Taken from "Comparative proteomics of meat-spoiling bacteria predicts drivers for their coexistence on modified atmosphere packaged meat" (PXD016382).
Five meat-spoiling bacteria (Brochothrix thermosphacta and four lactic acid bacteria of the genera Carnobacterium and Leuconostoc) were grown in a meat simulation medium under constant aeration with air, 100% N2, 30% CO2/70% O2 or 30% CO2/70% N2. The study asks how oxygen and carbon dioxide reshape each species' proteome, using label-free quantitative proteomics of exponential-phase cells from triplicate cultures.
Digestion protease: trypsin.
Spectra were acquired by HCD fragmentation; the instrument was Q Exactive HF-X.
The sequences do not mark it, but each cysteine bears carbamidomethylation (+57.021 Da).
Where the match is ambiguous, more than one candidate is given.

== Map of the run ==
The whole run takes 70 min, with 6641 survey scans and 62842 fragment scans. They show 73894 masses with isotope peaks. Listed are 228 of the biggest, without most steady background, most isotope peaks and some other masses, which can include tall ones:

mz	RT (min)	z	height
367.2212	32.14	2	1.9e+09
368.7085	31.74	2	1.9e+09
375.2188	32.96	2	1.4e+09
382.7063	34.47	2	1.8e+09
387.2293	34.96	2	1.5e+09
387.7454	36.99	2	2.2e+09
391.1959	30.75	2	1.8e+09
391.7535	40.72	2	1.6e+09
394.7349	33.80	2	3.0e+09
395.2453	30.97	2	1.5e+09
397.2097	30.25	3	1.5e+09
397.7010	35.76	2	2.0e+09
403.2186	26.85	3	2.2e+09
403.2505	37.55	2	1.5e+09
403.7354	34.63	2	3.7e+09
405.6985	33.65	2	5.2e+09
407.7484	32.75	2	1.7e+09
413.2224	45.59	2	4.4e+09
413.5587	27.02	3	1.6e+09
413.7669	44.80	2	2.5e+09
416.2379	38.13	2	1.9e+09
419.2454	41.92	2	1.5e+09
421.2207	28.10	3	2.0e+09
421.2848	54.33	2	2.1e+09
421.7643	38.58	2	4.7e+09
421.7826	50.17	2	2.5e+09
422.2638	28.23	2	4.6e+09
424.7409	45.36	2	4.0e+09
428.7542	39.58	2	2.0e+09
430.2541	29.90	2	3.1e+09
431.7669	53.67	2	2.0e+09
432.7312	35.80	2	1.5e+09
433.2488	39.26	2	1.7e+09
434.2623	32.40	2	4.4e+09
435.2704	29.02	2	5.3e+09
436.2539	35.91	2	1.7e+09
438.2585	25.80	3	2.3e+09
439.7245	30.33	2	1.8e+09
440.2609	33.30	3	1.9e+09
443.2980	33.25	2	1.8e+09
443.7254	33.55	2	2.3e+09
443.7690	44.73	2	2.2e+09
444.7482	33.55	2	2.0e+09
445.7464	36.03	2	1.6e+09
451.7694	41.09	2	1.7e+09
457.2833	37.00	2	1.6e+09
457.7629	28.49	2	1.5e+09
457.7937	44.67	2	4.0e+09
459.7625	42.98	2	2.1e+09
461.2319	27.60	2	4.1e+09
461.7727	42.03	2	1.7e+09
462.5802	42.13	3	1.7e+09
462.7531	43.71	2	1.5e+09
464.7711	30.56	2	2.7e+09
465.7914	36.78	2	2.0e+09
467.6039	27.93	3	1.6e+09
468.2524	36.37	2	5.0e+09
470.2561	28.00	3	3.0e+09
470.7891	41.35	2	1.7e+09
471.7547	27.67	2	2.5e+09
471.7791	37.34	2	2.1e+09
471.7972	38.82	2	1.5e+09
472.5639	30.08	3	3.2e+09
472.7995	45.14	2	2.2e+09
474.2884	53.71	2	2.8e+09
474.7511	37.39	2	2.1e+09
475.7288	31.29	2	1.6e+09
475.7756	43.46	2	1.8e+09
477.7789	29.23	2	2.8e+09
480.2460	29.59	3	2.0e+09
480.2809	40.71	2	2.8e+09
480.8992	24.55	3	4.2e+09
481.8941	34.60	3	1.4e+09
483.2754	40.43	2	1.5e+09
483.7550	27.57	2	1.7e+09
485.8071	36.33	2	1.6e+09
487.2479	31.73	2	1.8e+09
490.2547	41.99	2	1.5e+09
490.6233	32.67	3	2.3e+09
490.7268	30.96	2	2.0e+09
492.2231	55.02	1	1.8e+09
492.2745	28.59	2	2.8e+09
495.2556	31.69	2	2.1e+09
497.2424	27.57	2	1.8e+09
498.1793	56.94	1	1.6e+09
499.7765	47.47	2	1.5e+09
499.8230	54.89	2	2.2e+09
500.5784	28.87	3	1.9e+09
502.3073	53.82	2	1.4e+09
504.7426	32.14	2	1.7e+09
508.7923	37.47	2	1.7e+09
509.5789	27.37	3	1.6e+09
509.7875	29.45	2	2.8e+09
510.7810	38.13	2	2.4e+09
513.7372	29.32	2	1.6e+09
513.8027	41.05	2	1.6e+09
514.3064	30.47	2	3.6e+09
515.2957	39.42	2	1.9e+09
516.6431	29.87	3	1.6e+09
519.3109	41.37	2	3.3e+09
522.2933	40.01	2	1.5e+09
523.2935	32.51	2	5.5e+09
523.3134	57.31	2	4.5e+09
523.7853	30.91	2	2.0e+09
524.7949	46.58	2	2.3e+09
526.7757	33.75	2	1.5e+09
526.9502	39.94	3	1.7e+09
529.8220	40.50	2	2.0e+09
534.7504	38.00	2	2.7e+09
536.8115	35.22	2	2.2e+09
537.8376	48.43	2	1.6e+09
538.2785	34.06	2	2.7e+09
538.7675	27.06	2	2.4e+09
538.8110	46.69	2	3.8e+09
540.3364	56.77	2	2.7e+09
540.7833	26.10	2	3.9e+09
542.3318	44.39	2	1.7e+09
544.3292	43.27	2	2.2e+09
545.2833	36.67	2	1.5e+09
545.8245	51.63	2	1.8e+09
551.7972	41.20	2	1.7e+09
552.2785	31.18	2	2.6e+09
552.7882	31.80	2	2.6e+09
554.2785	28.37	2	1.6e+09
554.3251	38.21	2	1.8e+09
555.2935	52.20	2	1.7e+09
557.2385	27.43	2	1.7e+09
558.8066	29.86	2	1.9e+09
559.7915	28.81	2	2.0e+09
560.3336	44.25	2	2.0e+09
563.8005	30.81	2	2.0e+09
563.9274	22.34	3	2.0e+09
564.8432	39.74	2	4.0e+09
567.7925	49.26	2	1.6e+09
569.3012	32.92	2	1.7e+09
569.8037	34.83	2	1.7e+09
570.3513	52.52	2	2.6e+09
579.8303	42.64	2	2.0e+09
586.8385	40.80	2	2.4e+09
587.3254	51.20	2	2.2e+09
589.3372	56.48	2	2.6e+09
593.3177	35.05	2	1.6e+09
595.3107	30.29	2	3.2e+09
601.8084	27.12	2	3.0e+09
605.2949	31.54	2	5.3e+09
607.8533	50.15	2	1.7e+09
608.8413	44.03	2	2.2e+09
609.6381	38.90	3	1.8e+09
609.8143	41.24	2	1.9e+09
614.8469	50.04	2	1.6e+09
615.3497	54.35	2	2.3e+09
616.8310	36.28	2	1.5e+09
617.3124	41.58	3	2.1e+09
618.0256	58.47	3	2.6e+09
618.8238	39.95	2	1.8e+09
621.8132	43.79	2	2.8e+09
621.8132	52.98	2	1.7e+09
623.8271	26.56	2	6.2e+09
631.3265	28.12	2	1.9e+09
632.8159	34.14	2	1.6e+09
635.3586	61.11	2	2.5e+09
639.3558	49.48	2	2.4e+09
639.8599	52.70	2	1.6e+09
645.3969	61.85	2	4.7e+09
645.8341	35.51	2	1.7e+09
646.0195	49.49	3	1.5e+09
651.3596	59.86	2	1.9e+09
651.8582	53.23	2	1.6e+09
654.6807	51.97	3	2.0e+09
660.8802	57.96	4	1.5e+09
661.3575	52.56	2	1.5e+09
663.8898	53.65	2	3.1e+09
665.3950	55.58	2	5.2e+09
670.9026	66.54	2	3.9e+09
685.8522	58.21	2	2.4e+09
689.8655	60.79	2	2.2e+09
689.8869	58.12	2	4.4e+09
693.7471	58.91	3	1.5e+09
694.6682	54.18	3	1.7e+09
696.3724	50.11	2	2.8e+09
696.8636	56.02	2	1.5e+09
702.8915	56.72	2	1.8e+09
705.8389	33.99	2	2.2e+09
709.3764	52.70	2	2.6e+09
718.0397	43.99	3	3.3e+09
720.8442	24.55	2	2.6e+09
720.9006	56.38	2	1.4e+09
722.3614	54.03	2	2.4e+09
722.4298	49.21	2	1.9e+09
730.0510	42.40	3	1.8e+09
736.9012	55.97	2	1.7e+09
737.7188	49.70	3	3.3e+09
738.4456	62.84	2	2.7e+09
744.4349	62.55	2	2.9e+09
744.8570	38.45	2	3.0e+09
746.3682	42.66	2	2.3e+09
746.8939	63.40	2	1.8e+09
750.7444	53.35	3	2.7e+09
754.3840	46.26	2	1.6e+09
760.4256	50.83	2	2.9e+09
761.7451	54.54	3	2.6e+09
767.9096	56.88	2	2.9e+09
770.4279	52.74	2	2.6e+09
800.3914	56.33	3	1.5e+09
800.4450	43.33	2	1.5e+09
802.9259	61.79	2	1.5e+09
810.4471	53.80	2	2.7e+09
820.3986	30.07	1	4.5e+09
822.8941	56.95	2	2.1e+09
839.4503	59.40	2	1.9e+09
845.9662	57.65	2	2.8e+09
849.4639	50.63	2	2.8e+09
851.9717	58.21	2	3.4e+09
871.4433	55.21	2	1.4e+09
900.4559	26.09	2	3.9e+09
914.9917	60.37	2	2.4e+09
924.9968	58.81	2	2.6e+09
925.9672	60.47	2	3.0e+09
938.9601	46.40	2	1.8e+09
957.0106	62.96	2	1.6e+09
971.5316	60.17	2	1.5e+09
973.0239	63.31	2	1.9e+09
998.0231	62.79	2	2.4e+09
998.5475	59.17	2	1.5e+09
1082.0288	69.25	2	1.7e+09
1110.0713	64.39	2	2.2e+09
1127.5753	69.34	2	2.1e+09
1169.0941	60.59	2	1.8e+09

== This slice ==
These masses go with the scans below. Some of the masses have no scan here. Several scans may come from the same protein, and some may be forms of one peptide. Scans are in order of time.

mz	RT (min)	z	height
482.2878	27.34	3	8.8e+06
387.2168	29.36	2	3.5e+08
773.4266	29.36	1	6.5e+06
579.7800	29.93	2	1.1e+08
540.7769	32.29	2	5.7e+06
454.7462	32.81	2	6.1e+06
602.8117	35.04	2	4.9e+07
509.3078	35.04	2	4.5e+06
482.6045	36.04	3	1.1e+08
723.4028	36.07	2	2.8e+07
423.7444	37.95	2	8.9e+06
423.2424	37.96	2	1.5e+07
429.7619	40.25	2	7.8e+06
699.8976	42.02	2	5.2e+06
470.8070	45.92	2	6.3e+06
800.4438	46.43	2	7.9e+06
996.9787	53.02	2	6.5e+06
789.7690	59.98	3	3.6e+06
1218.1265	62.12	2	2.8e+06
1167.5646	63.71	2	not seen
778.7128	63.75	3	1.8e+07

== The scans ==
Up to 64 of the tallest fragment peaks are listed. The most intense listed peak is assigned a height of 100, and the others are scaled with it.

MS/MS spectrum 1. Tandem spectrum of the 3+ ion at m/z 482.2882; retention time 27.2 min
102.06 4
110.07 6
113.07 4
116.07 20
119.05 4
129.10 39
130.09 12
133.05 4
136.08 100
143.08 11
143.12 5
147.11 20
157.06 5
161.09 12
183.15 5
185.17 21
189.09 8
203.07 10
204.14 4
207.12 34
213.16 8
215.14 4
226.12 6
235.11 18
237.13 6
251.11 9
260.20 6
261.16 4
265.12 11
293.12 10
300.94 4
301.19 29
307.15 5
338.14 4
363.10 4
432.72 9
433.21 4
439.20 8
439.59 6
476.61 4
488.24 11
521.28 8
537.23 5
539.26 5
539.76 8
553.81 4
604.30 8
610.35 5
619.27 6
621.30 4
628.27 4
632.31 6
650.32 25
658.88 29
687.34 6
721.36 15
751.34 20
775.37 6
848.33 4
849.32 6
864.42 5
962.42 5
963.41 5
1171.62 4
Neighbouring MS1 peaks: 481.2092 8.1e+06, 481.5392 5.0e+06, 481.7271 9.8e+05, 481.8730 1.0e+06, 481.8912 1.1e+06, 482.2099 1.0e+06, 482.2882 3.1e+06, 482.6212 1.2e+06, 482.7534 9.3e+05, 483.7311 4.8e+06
Interpretation: KPIYRPLGSTANK, probability 85%
Protein: FAD-dependent oxidoreductase (RAK27_04325, A0AAW9K357)
Matched peaks: 136.08 -> imm(Y) | 129.10 -> y1-H2O | 658.88 -> y12++ | 147.11 -> y1 | 130.09 -> y1-NH3 | 439.59 -> y12+++ | 610.35 -> y11++ | 261.16 -> y2 | 476.61 -> precursor-NH3+++ | 553.81 -> y10++

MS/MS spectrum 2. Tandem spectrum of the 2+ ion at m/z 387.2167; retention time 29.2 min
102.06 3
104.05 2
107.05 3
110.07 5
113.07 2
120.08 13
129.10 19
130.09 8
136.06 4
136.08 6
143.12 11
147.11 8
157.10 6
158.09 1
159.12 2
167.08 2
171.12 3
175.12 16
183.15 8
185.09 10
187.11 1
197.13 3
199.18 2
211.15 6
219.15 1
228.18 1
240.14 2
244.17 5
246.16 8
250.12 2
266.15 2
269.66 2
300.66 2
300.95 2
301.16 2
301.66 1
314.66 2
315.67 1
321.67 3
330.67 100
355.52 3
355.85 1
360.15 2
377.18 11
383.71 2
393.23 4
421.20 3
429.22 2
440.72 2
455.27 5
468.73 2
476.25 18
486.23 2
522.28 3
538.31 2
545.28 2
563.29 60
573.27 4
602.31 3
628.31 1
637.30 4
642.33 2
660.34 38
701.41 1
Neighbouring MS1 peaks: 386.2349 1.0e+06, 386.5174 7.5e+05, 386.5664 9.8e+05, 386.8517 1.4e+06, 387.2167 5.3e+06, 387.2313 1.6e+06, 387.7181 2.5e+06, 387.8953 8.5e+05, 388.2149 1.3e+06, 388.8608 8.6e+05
Interpretation: IPSVSDR, probability 99%
Protein: Helix-turn-helix domain-containing protein (RAK27_06970, A0AAW9K4V6)
Matched peaks: 330.67 -> y6++ | 563.29 -> y5 | 660.34 -> y6 | 476.25 -> y4 | 175.12 -> y1 | 377.18 -> y3 | 185.09 -> internal PS | 183.15 -> a2 | 157.10 -> internal PS-CO | 211.15 -> b2 | 321.67 -> y6-H2O++ | 545.28 -> y5-H2O | 167.08 -> internal PS-H2O | 159.12 -> internal SV-CO | 642.33 -> y6-H2O | 360.15 -> y3-NH3 | 158.09 -> y1-NH3 | 187.11 -> internal SV

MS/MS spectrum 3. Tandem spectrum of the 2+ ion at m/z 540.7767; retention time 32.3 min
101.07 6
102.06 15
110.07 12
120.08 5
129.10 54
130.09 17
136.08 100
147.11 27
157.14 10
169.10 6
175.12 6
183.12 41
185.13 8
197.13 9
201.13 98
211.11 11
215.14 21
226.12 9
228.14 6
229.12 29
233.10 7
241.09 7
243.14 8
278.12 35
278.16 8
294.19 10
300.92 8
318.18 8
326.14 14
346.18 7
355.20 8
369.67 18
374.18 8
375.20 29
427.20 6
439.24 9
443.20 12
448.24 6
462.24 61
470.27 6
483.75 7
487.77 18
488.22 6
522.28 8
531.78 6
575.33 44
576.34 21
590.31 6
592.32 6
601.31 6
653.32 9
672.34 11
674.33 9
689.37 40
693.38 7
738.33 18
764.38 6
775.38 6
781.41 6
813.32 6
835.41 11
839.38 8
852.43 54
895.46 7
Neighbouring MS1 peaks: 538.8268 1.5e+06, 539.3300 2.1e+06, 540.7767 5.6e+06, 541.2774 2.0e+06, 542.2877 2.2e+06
Interpretation: EVYNLSGGNK, probability 99%
Protein: FAD-dependent oxidoreductase (RAK27_04325, A0AAW9K357)
Matched peaks: 136.08 -> imm(Y) | 201.13 -> a2 | 462.24 -> y5 | 129.10 -> y1-H2O | 852.43 -> y8 | 575.33 -> y6 | 689.37 -> y7 | 278.12 -> internal YN | 375.20 -> y4 | 229.12 -> b2 | 147.11 -> y1 | 130.09 -> y1-NH3 | 102.06 -> a1 | 672.34 -> y7-NH3 | 211.11 -> b2-H2O | 835.41 -> y8-NH3 | 318.18 -> y3 | 374.18 -> b3-H2O | 601.31 -> b5-H2O | 228.14 -> internal NL | 488.22 -> b4-H2O

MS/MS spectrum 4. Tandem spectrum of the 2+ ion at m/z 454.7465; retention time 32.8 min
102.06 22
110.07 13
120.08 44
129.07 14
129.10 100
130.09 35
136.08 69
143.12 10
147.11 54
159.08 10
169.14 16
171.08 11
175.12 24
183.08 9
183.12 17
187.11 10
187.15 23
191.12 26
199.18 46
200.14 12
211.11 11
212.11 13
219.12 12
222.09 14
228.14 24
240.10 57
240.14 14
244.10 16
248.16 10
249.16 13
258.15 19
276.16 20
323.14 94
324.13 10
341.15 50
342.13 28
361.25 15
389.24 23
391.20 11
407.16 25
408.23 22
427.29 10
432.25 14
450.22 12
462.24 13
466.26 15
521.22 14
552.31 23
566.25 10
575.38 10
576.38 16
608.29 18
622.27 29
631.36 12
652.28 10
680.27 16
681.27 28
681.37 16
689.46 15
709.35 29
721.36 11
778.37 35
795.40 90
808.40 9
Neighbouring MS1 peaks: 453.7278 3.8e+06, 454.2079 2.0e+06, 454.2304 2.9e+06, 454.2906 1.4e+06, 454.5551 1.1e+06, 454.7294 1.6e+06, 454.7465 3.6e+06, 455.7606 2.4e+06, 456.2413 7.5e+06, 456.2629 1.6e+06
Interpretation: INEYLEK, probability 99%
Protein: PRD domain-containing protein (RAK27_10085, A0AAW9JQQ1)
Matched peaks: 129.10 -> y1-H2O | 795.40 -> y6 | 136.08 -> imm(Y) | 147.11 -> y1 | 130.09 -> y1-NH3 | 778.37 -> y6-NH3 | 407.16 -> internal NEY | 228.14 -> b2 | 389.24 -> y3 | 552.31 -> y4 | 102.06 -> imm(E) | 276.16 -> y2 | 258.15 -> y2-H2O | 200.14 -> a2 | 211.11 -> b2-NH3

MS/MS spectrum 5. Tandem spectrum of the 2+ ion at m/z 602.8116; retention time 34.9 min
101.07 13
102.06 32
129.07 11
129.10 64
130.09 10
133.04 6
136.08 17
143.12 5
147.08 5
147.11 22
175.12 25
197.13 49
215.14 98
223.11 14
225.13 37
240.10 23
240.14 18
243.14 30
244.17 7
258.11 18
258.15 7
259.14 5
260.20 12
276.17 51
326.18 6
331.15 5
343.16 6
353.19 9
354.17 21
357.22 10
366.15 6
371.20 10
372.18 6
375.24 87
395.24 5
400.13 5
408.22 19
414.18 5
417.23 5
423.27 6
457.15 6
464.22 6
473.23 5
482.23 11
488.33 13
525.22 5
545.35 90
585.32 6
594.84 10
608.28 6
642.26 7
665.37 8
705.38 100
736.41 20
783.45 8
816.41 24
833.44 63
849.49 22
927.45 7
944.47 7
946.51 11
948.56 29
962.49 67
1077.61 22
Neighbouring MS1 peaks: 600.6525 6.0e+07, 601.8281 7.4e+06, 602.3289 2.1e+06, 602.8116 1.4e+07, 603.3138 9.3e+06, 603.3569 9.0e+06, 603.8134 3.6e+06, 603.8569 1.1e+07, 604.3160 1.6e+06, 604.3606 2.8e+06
Interpretation: ELEQCGIVTR, probability 99%
Protein: Helix-turn-helix domain-containing protein (RAK27_06970, A0AAW9K4V6)
Matched peaks: 705.38 -> y6 | 215.14 -> a2 | 545.35 -> y5 | 375.24 -> y3 | 962.49 -> y8 | 833.44 -> y7 | 276.17 -> y2 | 225.13 -> b2-H2O | 102.06 -> a1 | 243.14 -> b2 | 175.12 -> y1 | 816.41 -> y7-NH3 | 240.10 -> internal EQ-H2O | 354.17 -> b3-H2O | 408.22 -> y7-H2O++ | 258.11 -> internal EQ | 101.07 -> imm(Q) | 488.33 -> y4 | 482.23 -> b4-H2O | 371.20 -> internal LEQ | 353.19 -> y6++ | 944.47 -> y8-H2O | 642.26 -> b5-H2O | 372.18 -> b3 | 133.04 -> imm(C(cam)) | 417.23 -> y7++ | 331.15 -> internal CGI | 473.23 -> y8-NH3++ | 259.14 -> y2-NH3

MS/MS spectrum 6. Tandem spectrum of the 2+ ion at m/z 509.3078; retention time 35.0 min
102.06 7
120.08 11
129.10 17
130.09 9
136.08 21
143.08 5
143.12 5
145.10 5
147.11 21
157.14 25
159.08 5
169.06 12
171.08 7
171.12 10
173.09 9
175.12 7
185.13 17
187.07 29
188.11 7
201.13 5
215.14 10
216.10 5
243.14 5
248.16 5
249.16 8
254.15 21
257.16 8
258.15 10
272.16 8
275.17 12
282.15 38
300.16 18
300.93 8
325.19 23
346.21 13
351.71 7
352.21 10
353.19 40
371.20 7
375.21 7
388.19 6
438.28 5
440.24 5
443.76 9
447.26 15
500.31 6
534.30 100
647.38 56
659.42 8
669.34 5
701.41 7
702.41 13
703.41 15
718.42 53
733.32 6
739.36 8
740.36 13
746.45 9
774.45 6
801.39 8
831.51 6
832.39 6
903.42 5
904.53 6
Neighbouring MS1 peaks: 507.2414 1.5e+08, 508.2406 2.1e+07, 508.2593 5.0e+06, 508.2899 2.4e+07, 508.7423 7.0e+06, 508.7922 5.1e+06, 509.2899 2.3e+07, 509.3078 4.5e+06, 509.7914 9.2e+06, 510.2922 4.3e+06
Interpretation: LGTSGAIAVTK, probability 90%
Protein: FAD-dependent oxidoreductase (RAK27_04325, A0AAW9K357)
Matched peaks: 147.11 -> y1 | 254.15 -> b3-H2O | 129.10 -> y1-H2O | 171.12 -> b2 | 130.09 -> y1-NH3 | 746.45 -> y8 | 443.76 -> y10-H2O++ | 272.16 -> b3 | 659.42 -> y7 | 500.31 -> precursor-H2O++ | 143.12 -> a2 | 248.16 -> y2

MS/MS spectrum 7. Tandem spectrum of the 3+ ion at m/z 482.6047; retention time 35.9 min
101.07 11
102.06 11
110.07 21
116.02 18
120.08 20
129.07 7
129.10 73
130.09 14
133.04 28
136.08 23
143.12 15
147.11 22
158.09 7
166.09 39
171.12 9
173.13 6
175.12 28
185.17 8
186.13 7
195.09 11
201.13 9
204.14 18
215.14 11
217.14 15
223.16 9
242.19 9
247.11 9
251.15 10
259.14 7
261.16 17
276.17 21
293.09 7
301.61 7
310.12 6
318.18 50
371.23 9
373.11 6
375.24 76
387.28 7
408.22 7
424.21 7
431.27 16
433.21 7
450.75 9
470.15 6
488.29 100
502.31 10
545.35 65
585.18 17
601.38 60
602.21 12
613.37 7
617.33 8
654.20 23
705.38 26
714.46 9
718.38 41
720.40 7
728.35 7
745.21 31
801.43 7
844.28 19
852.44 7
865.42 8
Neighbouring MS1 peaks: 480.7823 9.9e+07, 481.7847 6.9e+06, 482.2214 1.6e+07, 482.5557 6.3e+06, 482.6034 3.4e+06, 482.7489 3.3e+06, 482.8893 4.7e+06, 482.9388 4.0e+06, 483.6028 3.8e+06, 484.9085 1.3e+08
Compared with scan 5, this peptide measures about 241.18 Da heavier. Shared peaks include scan 5's y1, y2, y3, y5 and y6. Moved by the same mass: that scan's b3 to 613.37 (b5 here).
Interpretation: LKELEQCGIVTR, probability 99%
Protein: Helix-turn-helix domain-containing protein (RAK27_06970, A0AAW9K4V6)
Matched peaks: 375.24 -> y3 | 545.35 -> y5 | 133.04 -> imm(C(cam)) | 175.12 -> y1 | 705.38 -> y6 | 276.17 -> y2 | 102.06 -> imm(E) | 101.07 -> imm(Q) | 242.19 -> b2 | 613.37 -> b5 | 158.09 -> y1-NH3 | 408.22 -> y7-H2O++ | 259.14 -> y2-NH3
Likely also present: VM[+15.9949]TDDVIR (2+), giving 247.11 -> b2 | 387.28 -> y3 | 502.31 -> y4 | 617.33 -> y5 | 718.38 -> y6 | 865.42 -> y7

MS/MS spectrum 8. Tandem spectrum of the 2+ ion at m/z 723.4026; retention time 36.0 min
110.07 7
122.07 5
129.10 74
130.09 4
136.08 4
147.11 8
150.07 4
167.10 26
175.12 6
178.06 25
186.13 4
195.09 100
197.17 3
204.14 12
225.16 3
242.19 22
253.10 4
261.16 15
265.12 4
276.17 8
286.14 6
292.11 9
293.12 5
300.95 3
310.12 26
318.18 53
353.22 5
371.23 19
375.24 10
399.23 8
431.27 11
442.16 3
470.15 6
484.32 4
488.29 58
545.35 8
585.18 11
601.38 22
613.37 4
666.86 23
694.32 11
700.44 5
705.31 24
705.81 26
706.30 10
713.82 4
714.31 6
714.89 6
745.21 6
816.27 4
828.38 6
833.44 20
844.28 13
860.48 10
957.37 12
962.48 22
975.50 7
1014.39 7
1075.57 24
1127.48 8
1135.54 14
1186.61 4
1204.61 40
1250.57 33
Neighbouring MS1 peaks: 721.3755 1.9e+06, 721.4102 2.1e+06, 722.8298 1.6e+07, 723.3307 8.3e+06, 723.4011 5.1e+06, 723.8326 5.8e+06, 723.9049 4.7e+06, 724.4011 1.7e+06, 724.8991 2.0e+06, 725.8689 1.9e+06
The same neutral mass as scan 7, in a different charge state and at about the same time. The peaks in common include scan 7's b2, b5, y1, y2, y3 and y5.
Interpretation: LKELEQCGIVTR, probability 99%
Protein: Helix-turn-helix domain-containing protein (RAK27_06970, A0AAW9K4V6)
Matched peaks: 1204.61 -> y10 | 1075.57 -> y9 | 666.86 -> y11++ | 962.48 -> y8 | 242.19 -> b2 | 833.44 -> y7 | 371.23 -> b3 | 375.24 -> y3 | 545.35 -> y5 | 276.17 -> y2 | 175.12 -> y1 | 714.89 -> precursor-NH3++ | 353.22 -> b3-H2O | 484.32 -> b4 | 613.37 -> b5 | 1186.61 -> y10-H2O | 225.16 -> b2-NH3

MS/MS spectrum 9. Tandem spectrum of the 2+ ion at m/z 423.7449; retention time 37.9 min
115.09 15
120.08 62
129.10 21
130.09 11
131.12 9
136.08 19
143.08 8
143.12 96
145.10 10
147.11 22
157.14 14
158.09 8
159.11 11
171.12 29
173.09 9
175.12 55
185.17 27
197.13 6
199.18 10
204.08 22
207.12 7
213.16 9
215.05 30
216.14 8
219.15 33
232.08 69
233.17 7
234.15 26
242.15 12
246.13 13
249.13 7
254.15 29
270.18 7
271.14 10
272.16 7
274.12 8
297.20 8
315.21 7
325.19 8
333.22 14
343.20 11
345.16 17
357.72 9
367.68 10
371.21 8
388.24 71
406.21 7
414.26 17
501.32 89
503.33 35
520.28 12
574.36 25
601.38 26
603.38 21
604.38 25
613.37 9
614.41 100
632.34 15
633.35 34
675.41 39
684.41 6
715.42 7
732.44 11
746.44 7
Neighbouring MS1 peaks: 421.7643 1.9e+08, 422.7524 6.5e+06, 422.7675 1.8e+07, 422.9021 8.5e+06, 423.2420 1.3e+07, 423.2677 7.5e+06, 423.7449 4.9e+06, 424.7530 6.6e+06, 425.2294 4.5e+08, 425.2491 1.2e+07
Interpretation: ACLIGGVR via the M+1 peak, probability 95%
Protein: BtpA/SgcQ family protein (RAK27_00275, A0AAW9JXK3)
Matched peaks: 614.41 -> y6 | 501.32 -> y5 | 388.24 -> y4 | 232.08 -> b2 | 175.12 -> y1 | 204.08 -> a2 | 345.16 -> b3 | 371.21 -> y4-NH3 | 158.09 -> y1-NH3

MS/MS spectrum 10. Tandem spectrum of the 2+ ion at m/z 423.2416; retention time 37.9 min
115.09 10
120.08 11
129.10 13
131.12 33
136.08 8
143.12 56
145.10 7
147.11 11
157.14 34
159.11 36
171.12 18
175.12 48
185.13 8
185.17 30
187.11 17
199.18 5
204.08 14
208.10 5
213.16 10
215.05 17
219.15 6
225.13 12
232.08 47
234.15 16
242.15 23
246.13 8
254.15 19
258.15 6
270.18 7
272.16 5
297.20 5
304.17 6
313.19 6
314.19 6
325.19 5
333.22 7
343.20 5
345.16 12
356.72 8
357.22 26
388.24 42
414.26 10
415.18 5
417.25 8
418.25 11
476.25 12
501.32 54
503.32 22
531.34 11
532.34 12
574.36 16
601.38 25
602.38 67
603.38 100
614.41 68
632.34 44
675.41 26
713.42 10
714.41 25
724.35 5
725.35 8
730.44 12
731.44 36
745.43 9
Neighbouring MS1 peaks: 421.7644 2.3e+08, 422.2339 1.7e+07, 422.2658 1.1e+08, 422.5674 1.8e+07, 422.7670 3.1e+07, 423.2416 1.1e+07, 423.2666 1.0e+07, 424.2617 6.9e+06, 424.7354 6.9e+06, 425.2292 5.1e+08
Interpretation: ACLIGGVR, probability 98%
Protein: BtpA/SgcQ family protein (RAK27_00275, A0AAW9JXK3)
Matched peaks: 614.41 -> y6 | 501.32 -> y5 | 175.12 -> y1 | 232.08 -> b2 | 388.24 -> y4 | 204.08 -> a2 | 345.16 -> b3

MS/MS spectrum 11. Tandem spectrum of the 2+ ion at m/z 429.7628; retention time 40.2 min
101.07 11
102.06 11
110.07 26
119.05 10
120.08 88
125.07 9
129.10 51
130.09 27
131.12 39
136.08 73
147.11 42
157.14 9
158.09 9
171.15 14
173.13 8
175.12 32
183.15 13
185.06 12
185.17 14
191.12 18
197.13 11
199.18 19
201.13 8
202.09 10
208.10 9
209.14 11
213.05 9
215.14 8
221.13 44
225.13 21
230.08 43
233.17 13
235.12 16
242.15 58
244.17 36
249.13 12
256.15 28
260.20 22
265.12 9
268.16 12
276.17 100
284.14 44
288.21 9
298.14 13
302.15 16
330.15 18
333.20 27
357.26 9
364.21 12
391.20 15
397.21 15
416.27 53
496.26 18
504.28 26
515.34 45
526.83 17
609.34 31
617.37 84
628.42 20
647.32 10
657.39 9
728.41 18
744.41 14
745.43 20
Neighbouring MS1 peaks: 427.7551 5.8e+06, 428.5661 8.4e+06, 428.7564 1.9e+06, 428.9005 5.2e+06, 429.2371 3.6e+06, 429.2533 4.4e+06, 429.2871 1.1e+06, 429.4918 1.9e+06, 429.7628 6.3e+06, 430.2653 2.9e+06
Interpretation: IQIIDTR, probability 99%
Protein: FAD-dependent oxidoreductase (RAK27_04325, A0AAW9K357)
Matched peaks: 276.17 -> y2 | 617.37 -> y5 | 242.15 -> b2 | 175.12 -> y1 | 504.28 -> y4 | 225.13 -> b2-NH3 | 745.43 -> y6 | 728.41 -> y6-NH3 | 391.20 -> y3 | 364.21 -> y6-H2O++ | 101.07 -> imm(Q) | 158.09 -> y1-NH3

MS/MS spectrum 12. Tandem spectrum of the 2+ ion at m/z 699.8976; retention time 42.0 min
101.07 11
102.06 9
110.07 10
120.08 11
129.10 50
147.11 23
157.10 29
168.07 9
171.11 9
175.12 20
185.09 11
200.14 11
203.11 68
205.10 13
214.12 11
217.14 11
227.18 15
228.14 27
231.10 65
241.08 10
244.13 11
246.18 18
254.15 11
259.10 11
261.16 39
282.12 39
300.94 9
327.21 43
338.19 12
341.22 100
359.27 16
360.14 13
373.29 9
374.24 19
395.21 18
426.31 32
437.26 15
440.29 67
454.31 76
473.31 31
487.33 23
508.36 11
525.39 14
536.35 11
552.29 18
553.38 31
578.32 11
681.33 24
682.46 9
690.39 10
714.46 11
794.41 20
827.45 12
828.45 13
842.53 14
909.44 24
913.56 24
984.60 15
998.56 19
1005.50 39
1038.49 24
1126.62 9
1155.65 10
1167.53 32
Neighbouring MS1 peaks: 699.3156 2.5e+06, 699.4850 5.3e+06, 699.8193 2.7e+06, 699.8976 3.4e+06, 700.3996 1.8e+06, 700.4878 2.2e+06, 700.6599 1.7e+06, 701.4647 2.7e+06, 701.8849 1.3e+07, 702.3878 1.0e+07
Interpretation: GVSGNAAQNILINK, probability 99%
Protein: FAD-dependent oxidoreductase (RAK27_04325, A0AAW9K357)
Matched peaks: 129.10 -> a2 | 261.16 -> y2 | 157.10 -> b2 | 913.56 -> y8 | 147.11 -> y1 | 487.33 -> y4 | 374.24 -> y3 | 984.60 -> y9 | 842.53 -> y7 | 101.07 -> imm(Q) | 714.46 -> y6 | 244.13 -> b3 | 1155.65 -> y11
Likely also present: TEEEDLEDVYR (2+), giving 175.12 -> y1 | 231.10 -> b2 | 338.19 -> y2 | 360.14 -> b3 | 437.26 -> y3 | 552.29 -> y4 | 681.33 -> y5 | 794.41 -> y6 | 909.44 -> y7 | 1038.49 -> y8 | 1167.53 -> y9

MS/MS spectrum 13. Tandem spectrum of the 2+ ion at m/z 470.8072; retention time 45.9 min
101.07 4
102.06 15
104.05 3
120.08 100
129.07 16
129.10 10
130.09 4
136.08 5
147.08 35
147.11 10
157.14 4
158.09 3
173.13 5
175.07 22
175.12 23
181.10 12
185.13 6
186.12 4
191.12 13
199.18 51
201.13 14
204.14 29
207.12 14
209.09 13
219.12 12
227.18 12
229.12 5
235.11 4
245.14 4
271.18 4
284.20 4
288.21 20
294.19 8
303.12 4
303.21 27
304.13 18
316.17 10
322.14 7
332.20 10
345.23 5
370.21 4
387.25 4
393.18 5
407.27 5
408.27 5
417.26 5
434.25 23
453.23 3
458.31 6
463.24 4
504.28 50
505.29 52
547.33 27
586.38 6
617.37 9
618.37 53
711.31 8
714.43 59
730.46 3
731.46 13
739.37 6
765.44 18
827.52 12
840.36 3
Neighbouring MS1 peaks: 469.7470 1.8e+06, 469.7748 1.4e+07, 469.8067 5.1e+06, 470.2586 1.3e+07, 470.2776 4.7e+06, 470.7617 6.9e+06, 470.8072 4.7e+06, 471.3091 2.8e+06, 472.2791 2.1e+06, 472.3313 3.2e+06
Interpretation: ILGAQIIGR, probability 98%
Protein: FAD-dependent oxidoreductase (RAK27_04325, A0AAW9K357)
Matched peaks: 714.43 -> y7 | 199.18 -> a2 | 175.12 -> y1 | 827.52 -> y8 | 227.18 -> b2 | 586.38 -> y5 | 458.31 -> y4 | 345.23 -> y3 | 284.20 -> b3 | 101.07 -> imm(Q) | 158.09 -> y1-NH3
Likely also present: SSFAIMVGK (2+), giving 147.11 -> y1 | 175.07 -> b2 | 204.14 -> y2 | 303.21 -> y3 | 322.14 -> b3 | 393.18 -> b4 | 434.25 -> y4 | 547.33 -> y5 | 618.37 -> y6 | 765.44 -> y7

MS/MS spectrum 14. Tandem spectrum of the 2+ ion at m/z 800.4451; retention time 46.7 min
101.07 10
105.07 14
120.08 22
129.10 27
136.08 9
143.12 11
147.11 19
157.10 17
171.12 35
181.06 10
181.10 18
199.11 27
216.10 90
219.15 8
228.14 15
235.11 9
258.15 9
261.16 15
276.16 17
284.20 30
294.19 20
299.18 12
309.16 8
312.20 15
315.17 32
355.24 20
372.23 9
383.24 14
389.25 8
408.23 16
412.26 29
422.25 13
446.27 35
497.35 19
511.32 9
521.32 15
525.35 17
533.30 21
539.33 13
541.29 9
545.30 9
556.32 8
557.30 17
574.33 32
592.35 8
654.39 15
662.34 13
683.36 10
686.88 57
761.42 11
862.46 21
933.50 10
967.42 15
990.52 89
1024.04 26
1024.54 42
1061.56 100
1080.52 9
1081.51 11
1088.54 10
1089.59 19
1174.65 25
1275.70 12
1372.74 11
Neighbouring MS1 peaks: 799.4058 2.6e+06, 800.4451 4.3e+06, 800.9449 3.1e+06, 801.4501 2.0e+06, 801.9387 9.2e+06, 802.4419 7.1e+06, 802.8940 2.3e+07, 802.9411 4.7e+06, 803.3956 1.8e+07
Interpretation: VGAPTIAGATVEGTVEK, probability 99%
Protein: Large ribosomal subunit protein bL21 (rplU, A0AAW9K8U7)
Matched peaks: 1061.56 -> y11 | 990.52 -> y10 | 686.88 -> y14++ | 129.10 -> a2 | 1174.65 -> y12 | 533.30 -> y5 | 862.46 -> y8 | 294.19 -> internal PTI-H2O | 147.11 -> y1 | 157.10 -> b2 | 276.16 -> y2 | 408.23 -> b5-H2O | 312.20 -> internal PTI | 228.14 -> b3 | 521.32 -> b6-H2O | 662.34 -> y6 | 539.33 -> b6 | 1275.70 -> y13 | 1372.74 -> y14 | 761.42 -> y7 | 933.50 -> y9 | 258.15 -> y2-H2O | 592.35 -> b7-H2O

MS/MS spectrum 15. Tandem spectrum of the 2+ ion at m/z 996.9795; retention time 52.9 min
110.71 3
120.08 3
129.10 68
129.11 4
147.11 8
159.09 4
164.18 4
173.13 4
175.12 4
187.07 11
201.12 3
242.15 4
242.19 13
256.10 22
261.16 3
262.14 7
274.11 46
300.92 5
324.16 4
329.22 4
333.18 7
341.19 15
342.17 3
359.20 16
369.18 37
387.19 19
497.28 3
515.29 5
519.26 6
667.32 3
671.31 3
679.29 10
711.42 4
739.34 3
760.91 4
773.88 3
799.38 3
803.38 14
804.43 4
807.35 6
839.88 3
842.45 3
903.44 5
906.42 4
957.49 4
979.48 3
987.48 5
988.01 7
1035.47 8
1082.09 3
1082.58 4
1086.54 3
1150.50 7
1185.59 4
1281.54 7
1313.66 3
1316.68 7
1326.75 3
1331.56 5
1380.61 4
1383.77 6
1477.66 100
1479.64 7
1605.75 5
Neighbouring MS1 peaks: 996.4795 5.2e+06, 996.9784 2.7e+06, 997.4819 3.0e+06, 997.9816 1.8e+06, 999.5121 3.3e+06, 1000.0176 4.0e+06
Interpretation: GESLKPVMDEVQCWADK via the M+1 peak, probability 99%
Protein: Helix-turn-helix domain-containing protein (RAK27_06970, A0AAW9K4V6)
Matched peaks: 1477.66 -> y12 | 129.10 -> y1-H2O | 274.11 -> b3 | 369.18 -> b4-H2O | 256.10 -> b3-H2O | 387.19 -> b4 | 359.20 -> a4 | 803.38 -> y13++ | 242.19 -> internal LK | 187.07 -> b2 | 679.29 -> y5 | 1035.47 -> y8 | 147.11 -> y1 | 262.14 -> y2 | 1281.54 -> y10 | 333.18 -> y3 | 1150.50 -> y9 | 519.26 -> y4 | 807.35 -> y6 | 987.48 -> precursor-H2O++ | 903.44 -> y15++ | 515.29 -> b5 | 906.42 -> y7 | 173.13 -> internal SL-CO | 329.22 -> internal SLK | 1185.59 -> b11 | 159.09 -> imm(W) | 711.42 -> b7 | 1380.61 -> y11 | 1086.54 -> b10 | 1313.66 -> b12 | 739.34 -> y12++ | 201.12 -> internal SL | 671.31 -> internal PVMDEV | 842.45 -> b8 | 497.28 -> b5-H2O

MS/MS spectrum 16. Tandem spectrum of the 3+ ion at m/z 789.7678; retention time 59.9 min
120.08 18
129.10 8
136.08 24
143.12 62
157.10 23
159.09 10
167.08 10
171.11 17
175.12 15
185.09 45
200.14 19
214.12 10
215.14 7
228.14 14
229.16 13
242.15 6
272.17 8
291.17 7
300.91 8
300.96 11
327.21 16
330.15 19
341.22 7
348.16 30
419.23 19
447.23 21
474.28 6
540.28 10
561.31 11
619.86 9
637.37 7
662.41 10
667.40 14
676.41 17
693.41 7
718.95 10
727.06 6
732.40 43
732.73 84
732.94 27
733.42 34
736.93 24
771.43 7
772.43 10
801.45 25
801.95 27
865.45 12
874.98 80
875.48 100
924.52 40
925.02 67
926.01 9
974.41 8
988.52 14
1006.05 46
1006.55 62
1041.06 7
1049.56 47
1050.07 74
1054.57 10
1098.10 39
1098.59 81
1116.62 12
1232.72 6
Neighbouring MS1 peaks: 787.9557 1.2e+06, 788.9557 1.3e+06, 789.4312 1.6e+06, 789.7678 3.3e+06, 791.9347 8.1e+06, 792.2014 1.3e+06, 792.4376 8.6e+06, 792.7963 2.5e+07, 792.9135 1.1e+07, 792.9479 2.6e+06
Interpretation: unknown

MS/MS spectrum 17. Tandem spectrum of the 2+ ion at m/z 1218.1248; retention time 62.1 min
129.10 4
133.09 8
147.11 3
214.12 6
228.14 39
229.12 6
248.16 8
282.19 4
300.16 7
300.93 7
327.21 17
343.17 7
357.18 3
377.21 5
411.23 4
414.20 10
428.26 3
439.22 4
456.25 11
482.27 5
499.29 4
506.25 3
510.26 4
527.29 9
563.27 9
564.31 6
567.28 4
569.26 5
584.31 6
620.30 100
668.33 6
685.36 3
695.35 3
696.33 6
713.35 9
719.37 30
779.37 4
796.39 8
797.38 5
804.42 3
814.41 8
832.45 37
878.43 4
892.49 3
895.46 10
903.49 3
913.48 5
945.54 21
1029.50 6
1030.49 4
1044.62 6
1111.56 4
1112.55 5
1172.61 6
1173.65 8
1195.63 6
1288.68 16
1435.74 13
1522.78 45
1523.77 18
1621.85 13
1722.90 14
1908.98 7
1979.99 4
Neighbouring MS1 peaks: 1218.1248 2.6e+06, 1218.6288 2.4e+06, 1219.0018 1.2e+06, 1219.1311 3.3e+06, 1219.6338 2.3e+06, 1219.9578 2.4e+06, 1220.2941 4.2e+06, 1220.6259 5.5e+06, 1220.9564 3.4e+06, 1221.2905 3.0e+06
Interpretation: LNVEAGETVSFDEVILVGGEETK, probability 99%
Protein: Large ribosomal subunit protein bL21 (rplU, A0AAW9K8U7)
Matched peaks: 620.30 -> y6 | 1522.78 -> y14 | 228.14 -> b2 | 832.45 -> y8 | 719.37 -> y7 | 945.54 -> y9 | 327.21 -> b3 | 1288.68 -> y12 | 1722.90 -> y16 | 1435.74 -> y13 | 1621.85 -> y15 | 456.25 -> b4 | 895.46 -> b9-H2O | 414.20 -> internal NVEA | 527.29 -> b5 | 563.27 -> y5 | 713.35 -> b7 | 814.41 -> b8 | 1173.65 -> y11 | 248.16 -> y2 | 796.39 -> b8-H2O | 1908.98 -> y18 | 300.16 -> internal VEA | 343.17 -> internal NVE | 1044.62 -> y10 | 696.33 -> b7-NH3 | 584.31 -> b6 | 229.12 -> internal VE | 214.12 -> internal NV | 913.48 -> b9 | 377.21 -> y3 | 797.38 -> b8-NH3 | 510.26 -> b5-NH3 | 567.28 -> b6-NH3 | 439.22 -> b4-NH3 | 499.29 -> a5 | 129.10 -> y1-H2O | 1979.99 -> y19 | 357.18 -> internal VEAG | 685.36 -> a7 | 428.26 -> a4 | 147.11 -> y1 | 695.35 -> b7-H2O | 506.25 -> y4

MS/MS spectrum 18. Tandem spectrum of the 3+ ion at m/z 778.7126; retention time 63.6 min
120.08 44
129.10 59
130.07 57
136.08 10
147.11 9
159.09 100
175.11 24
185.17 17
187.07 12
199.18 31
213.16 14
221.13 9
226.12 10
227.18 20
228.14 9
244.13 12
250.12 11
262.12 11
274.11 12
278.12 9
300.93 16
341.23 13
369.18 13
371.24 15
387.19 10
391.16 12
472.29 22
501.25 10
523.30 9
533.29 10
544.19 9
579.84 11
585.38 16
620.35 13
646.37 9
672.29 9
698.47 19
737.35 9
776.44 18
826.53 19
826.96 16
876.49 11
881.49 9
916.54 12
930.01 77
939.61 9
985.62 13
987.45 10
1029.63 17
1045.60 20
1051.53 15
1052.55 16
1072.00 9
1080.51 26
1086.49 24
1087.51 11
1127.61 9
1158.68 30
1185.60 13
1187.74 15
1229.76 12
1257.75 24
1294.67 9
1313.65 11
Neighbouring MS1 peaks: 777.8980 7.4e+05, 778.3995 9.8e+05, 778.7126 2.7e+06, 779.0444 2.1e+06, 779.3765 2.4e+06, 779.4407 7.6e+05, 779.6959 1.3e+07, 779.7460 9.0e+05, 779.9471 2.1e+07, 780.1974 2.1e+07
Interpretation: GESLKPVMDEVQCWADKWVG, probability 90%
Protein: Helix-turn-helix domain-containing protein (RAK27_06970, A0AAW9K4V6)
Matched peaks: 159.09 -> imm(W) | 1080.51 -> b18++ | 175.11 -> y2 | 1185.60 -> b11 | 369.18 -> b4-H2O | 187.07 -> b2 | 274.11 -> b3 | 1313.65 -> b12 | 387.19 -> b4 | 987.45 -> b17++ | 501.25 -> internal WADK | 1072.00 -> b18-NH3++ | 737.35 -> b13++

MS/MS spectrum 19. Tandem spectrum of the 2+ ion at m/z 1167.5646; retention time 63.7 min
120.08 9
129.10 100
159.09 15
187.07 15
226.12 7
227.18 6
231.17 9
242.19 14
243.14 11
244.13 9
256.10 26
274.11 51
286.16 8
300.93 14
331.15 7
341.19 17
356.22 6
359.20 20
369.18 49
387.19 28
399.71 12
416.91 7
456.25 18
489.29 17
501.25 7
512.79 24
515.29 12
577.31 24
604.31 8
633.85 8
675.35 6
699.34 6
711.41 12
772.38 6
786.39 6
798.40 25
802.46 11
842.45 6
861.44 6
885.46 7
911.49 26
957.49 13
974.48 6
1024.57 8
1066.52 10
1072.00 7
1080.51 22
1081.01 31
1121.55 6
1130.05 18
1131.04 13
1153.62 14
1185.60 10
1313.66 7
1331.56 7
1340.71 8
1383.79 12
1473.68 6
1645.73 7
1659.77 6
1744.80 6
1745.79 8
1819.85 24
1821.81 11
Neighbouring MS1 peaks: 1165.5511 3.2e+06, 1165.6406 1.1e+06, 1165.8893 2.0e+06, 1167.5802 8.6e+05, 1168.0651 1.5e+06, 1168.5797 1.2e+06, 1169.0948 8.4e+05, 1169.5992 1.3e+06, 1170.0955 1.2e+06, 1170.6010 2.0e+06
The same neutral mass as scan 18, at another charge and at about the same time. Recurring here: that scan's b2, b3, b4, b11, b12 and b18++.
Interpretation: GESLKPVMDEVQCWADKWVG, probability 99%
Protein: Helix-turn-helix domain-containing protein (RAK27_06970, A0AAW9K4V6)
Matched peaks: 274.11 -> b3 | 369.18 -> b4-H2O | 1081.01 -> b18++ 13C | 387.19 -> b4 | 256.10 -> b3-H2O | 1819.85 -> y15 | 1080.51 -> b18++ | 359.20 -> a4 | 1130.05 -> b19++ | 489.29 -> y4 | 187.07 -> b2 | 159.09 -> imm(W) | 957.49 -> b9 | 515.29 -> b5 | 711.41 -> b7 | 1185.60 -> b11 | 604.31 -> y5 | 1313.66 -> b12 | 1072.00 -> b18-NH3++ | 501.25 -> internal WADK | 861.44 -> y7 | 974.48 -> y16++ | 1473.68 -> b13 | 675.35 -> y6 | 842.45 -> b8 | 1121.55 -> b19-NH3++ | 1659.77 -> b14

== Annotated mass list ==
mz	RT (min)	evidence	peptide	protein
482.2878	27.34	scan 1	KPIYRPLGSTANK	FAD-dependent oxidoreductase (A0AAW9K357)
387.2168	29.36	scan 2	IPSVSDR	Helix-turn-helix domain-containing protein (A0AAW9K4V6)
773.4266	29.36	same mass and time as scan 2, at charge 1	IPSVSDR	Helix-turn-helix domain-containing protein (A0AAW9K4V6)
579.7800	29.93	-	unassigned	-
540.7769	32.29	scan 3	EVYNLSGGNK	FAD-dependent oxidoreductase (A0AAW9K357)
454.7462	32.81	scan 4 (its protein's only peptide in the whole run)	INEYLEK	PRD domain-containing protein (A0AAW9JQQ1) (rests on one peptide)
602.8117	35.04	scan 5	ELEQCGIVTR	Helix-turn-helix domain-containing protein (A0AAW9K4V6)
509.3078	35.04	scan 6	LGTSGAIAVTK	FAD-dependent oxidoreductase (A0AAW9K357)
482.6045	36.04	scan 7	LKELEQCGIVTR	Helix-turn-helix domain-containing protein (A0AAW9K4V6)
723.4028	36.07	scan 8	LKELEQCGIVTR	Helix-turn-helix domain-containing protein (A0AAW9K4V6)
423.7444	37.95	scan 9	ACLIGGVR via the M+1 peak	BtpA/SgcQ family protein (A0AAW9JXK3)
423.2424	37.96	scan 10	ACLIGGVR	BtpA/SgcQ family protein (A0AAW9JXK3)
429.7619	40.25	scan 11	IQIIDTR	FAD-dependent oxidoreductase (A0AAW9K357)
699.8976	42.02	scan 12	GVSGNAAQNILINK	FAD-dependent oxidoreductase (A0AAW9K357)
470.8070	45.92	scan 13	ILGAQIIGR	FAD-dependent oxidoreductase (A0AAW9K357)
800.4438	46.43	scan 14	VGAPTIAGATVEGTVEK	rplU
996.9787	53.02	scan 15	GESLKPVMDEVQCWADK via the M+1 peak	Helix-turn-helix domain-containing protein (A0AAW9K4V6)
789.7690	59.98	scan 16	unassigned	-
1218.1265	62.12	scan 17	LNVEAGETVSFDEVILVGGEETK	rplU
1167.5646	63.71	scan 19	GESLKPVMDEVQCWADKWVG	Helix-turn-helix domain-containing protein (A0AAW9K4V6)
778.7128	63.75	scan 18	GESLKPVMDEVQCWADKWVG	Helix-turn-helix domain-containing protein (A0AAW9K4V6)

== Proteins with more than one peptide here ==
- Scans 1, 3, 6, 11, 12 and 13: 6 peptides of FAD-dependent oxidoreductase (RAK27_04325, A0AAW9K357). These scans cover residues 262-272, 297-309, 390-398, 472-478, 519-532 and 536-545 of its 558 residues.
- Scans 2, 5, 7, 8, 15, 18 and 19: 5 peptides of Helix-turn-helix domain-containing protein (RAK27_06970, A0AAW9K4V6). These scans cover residues 50-56, 62-73 and 91-110 of its 110 residues.
- Scans 14 and 17: 2 peptides of Large ribosomal subunit protein bL21 (rplU, A0AAW9K8U7). These scans cover residues 25-64 of its 102 residues.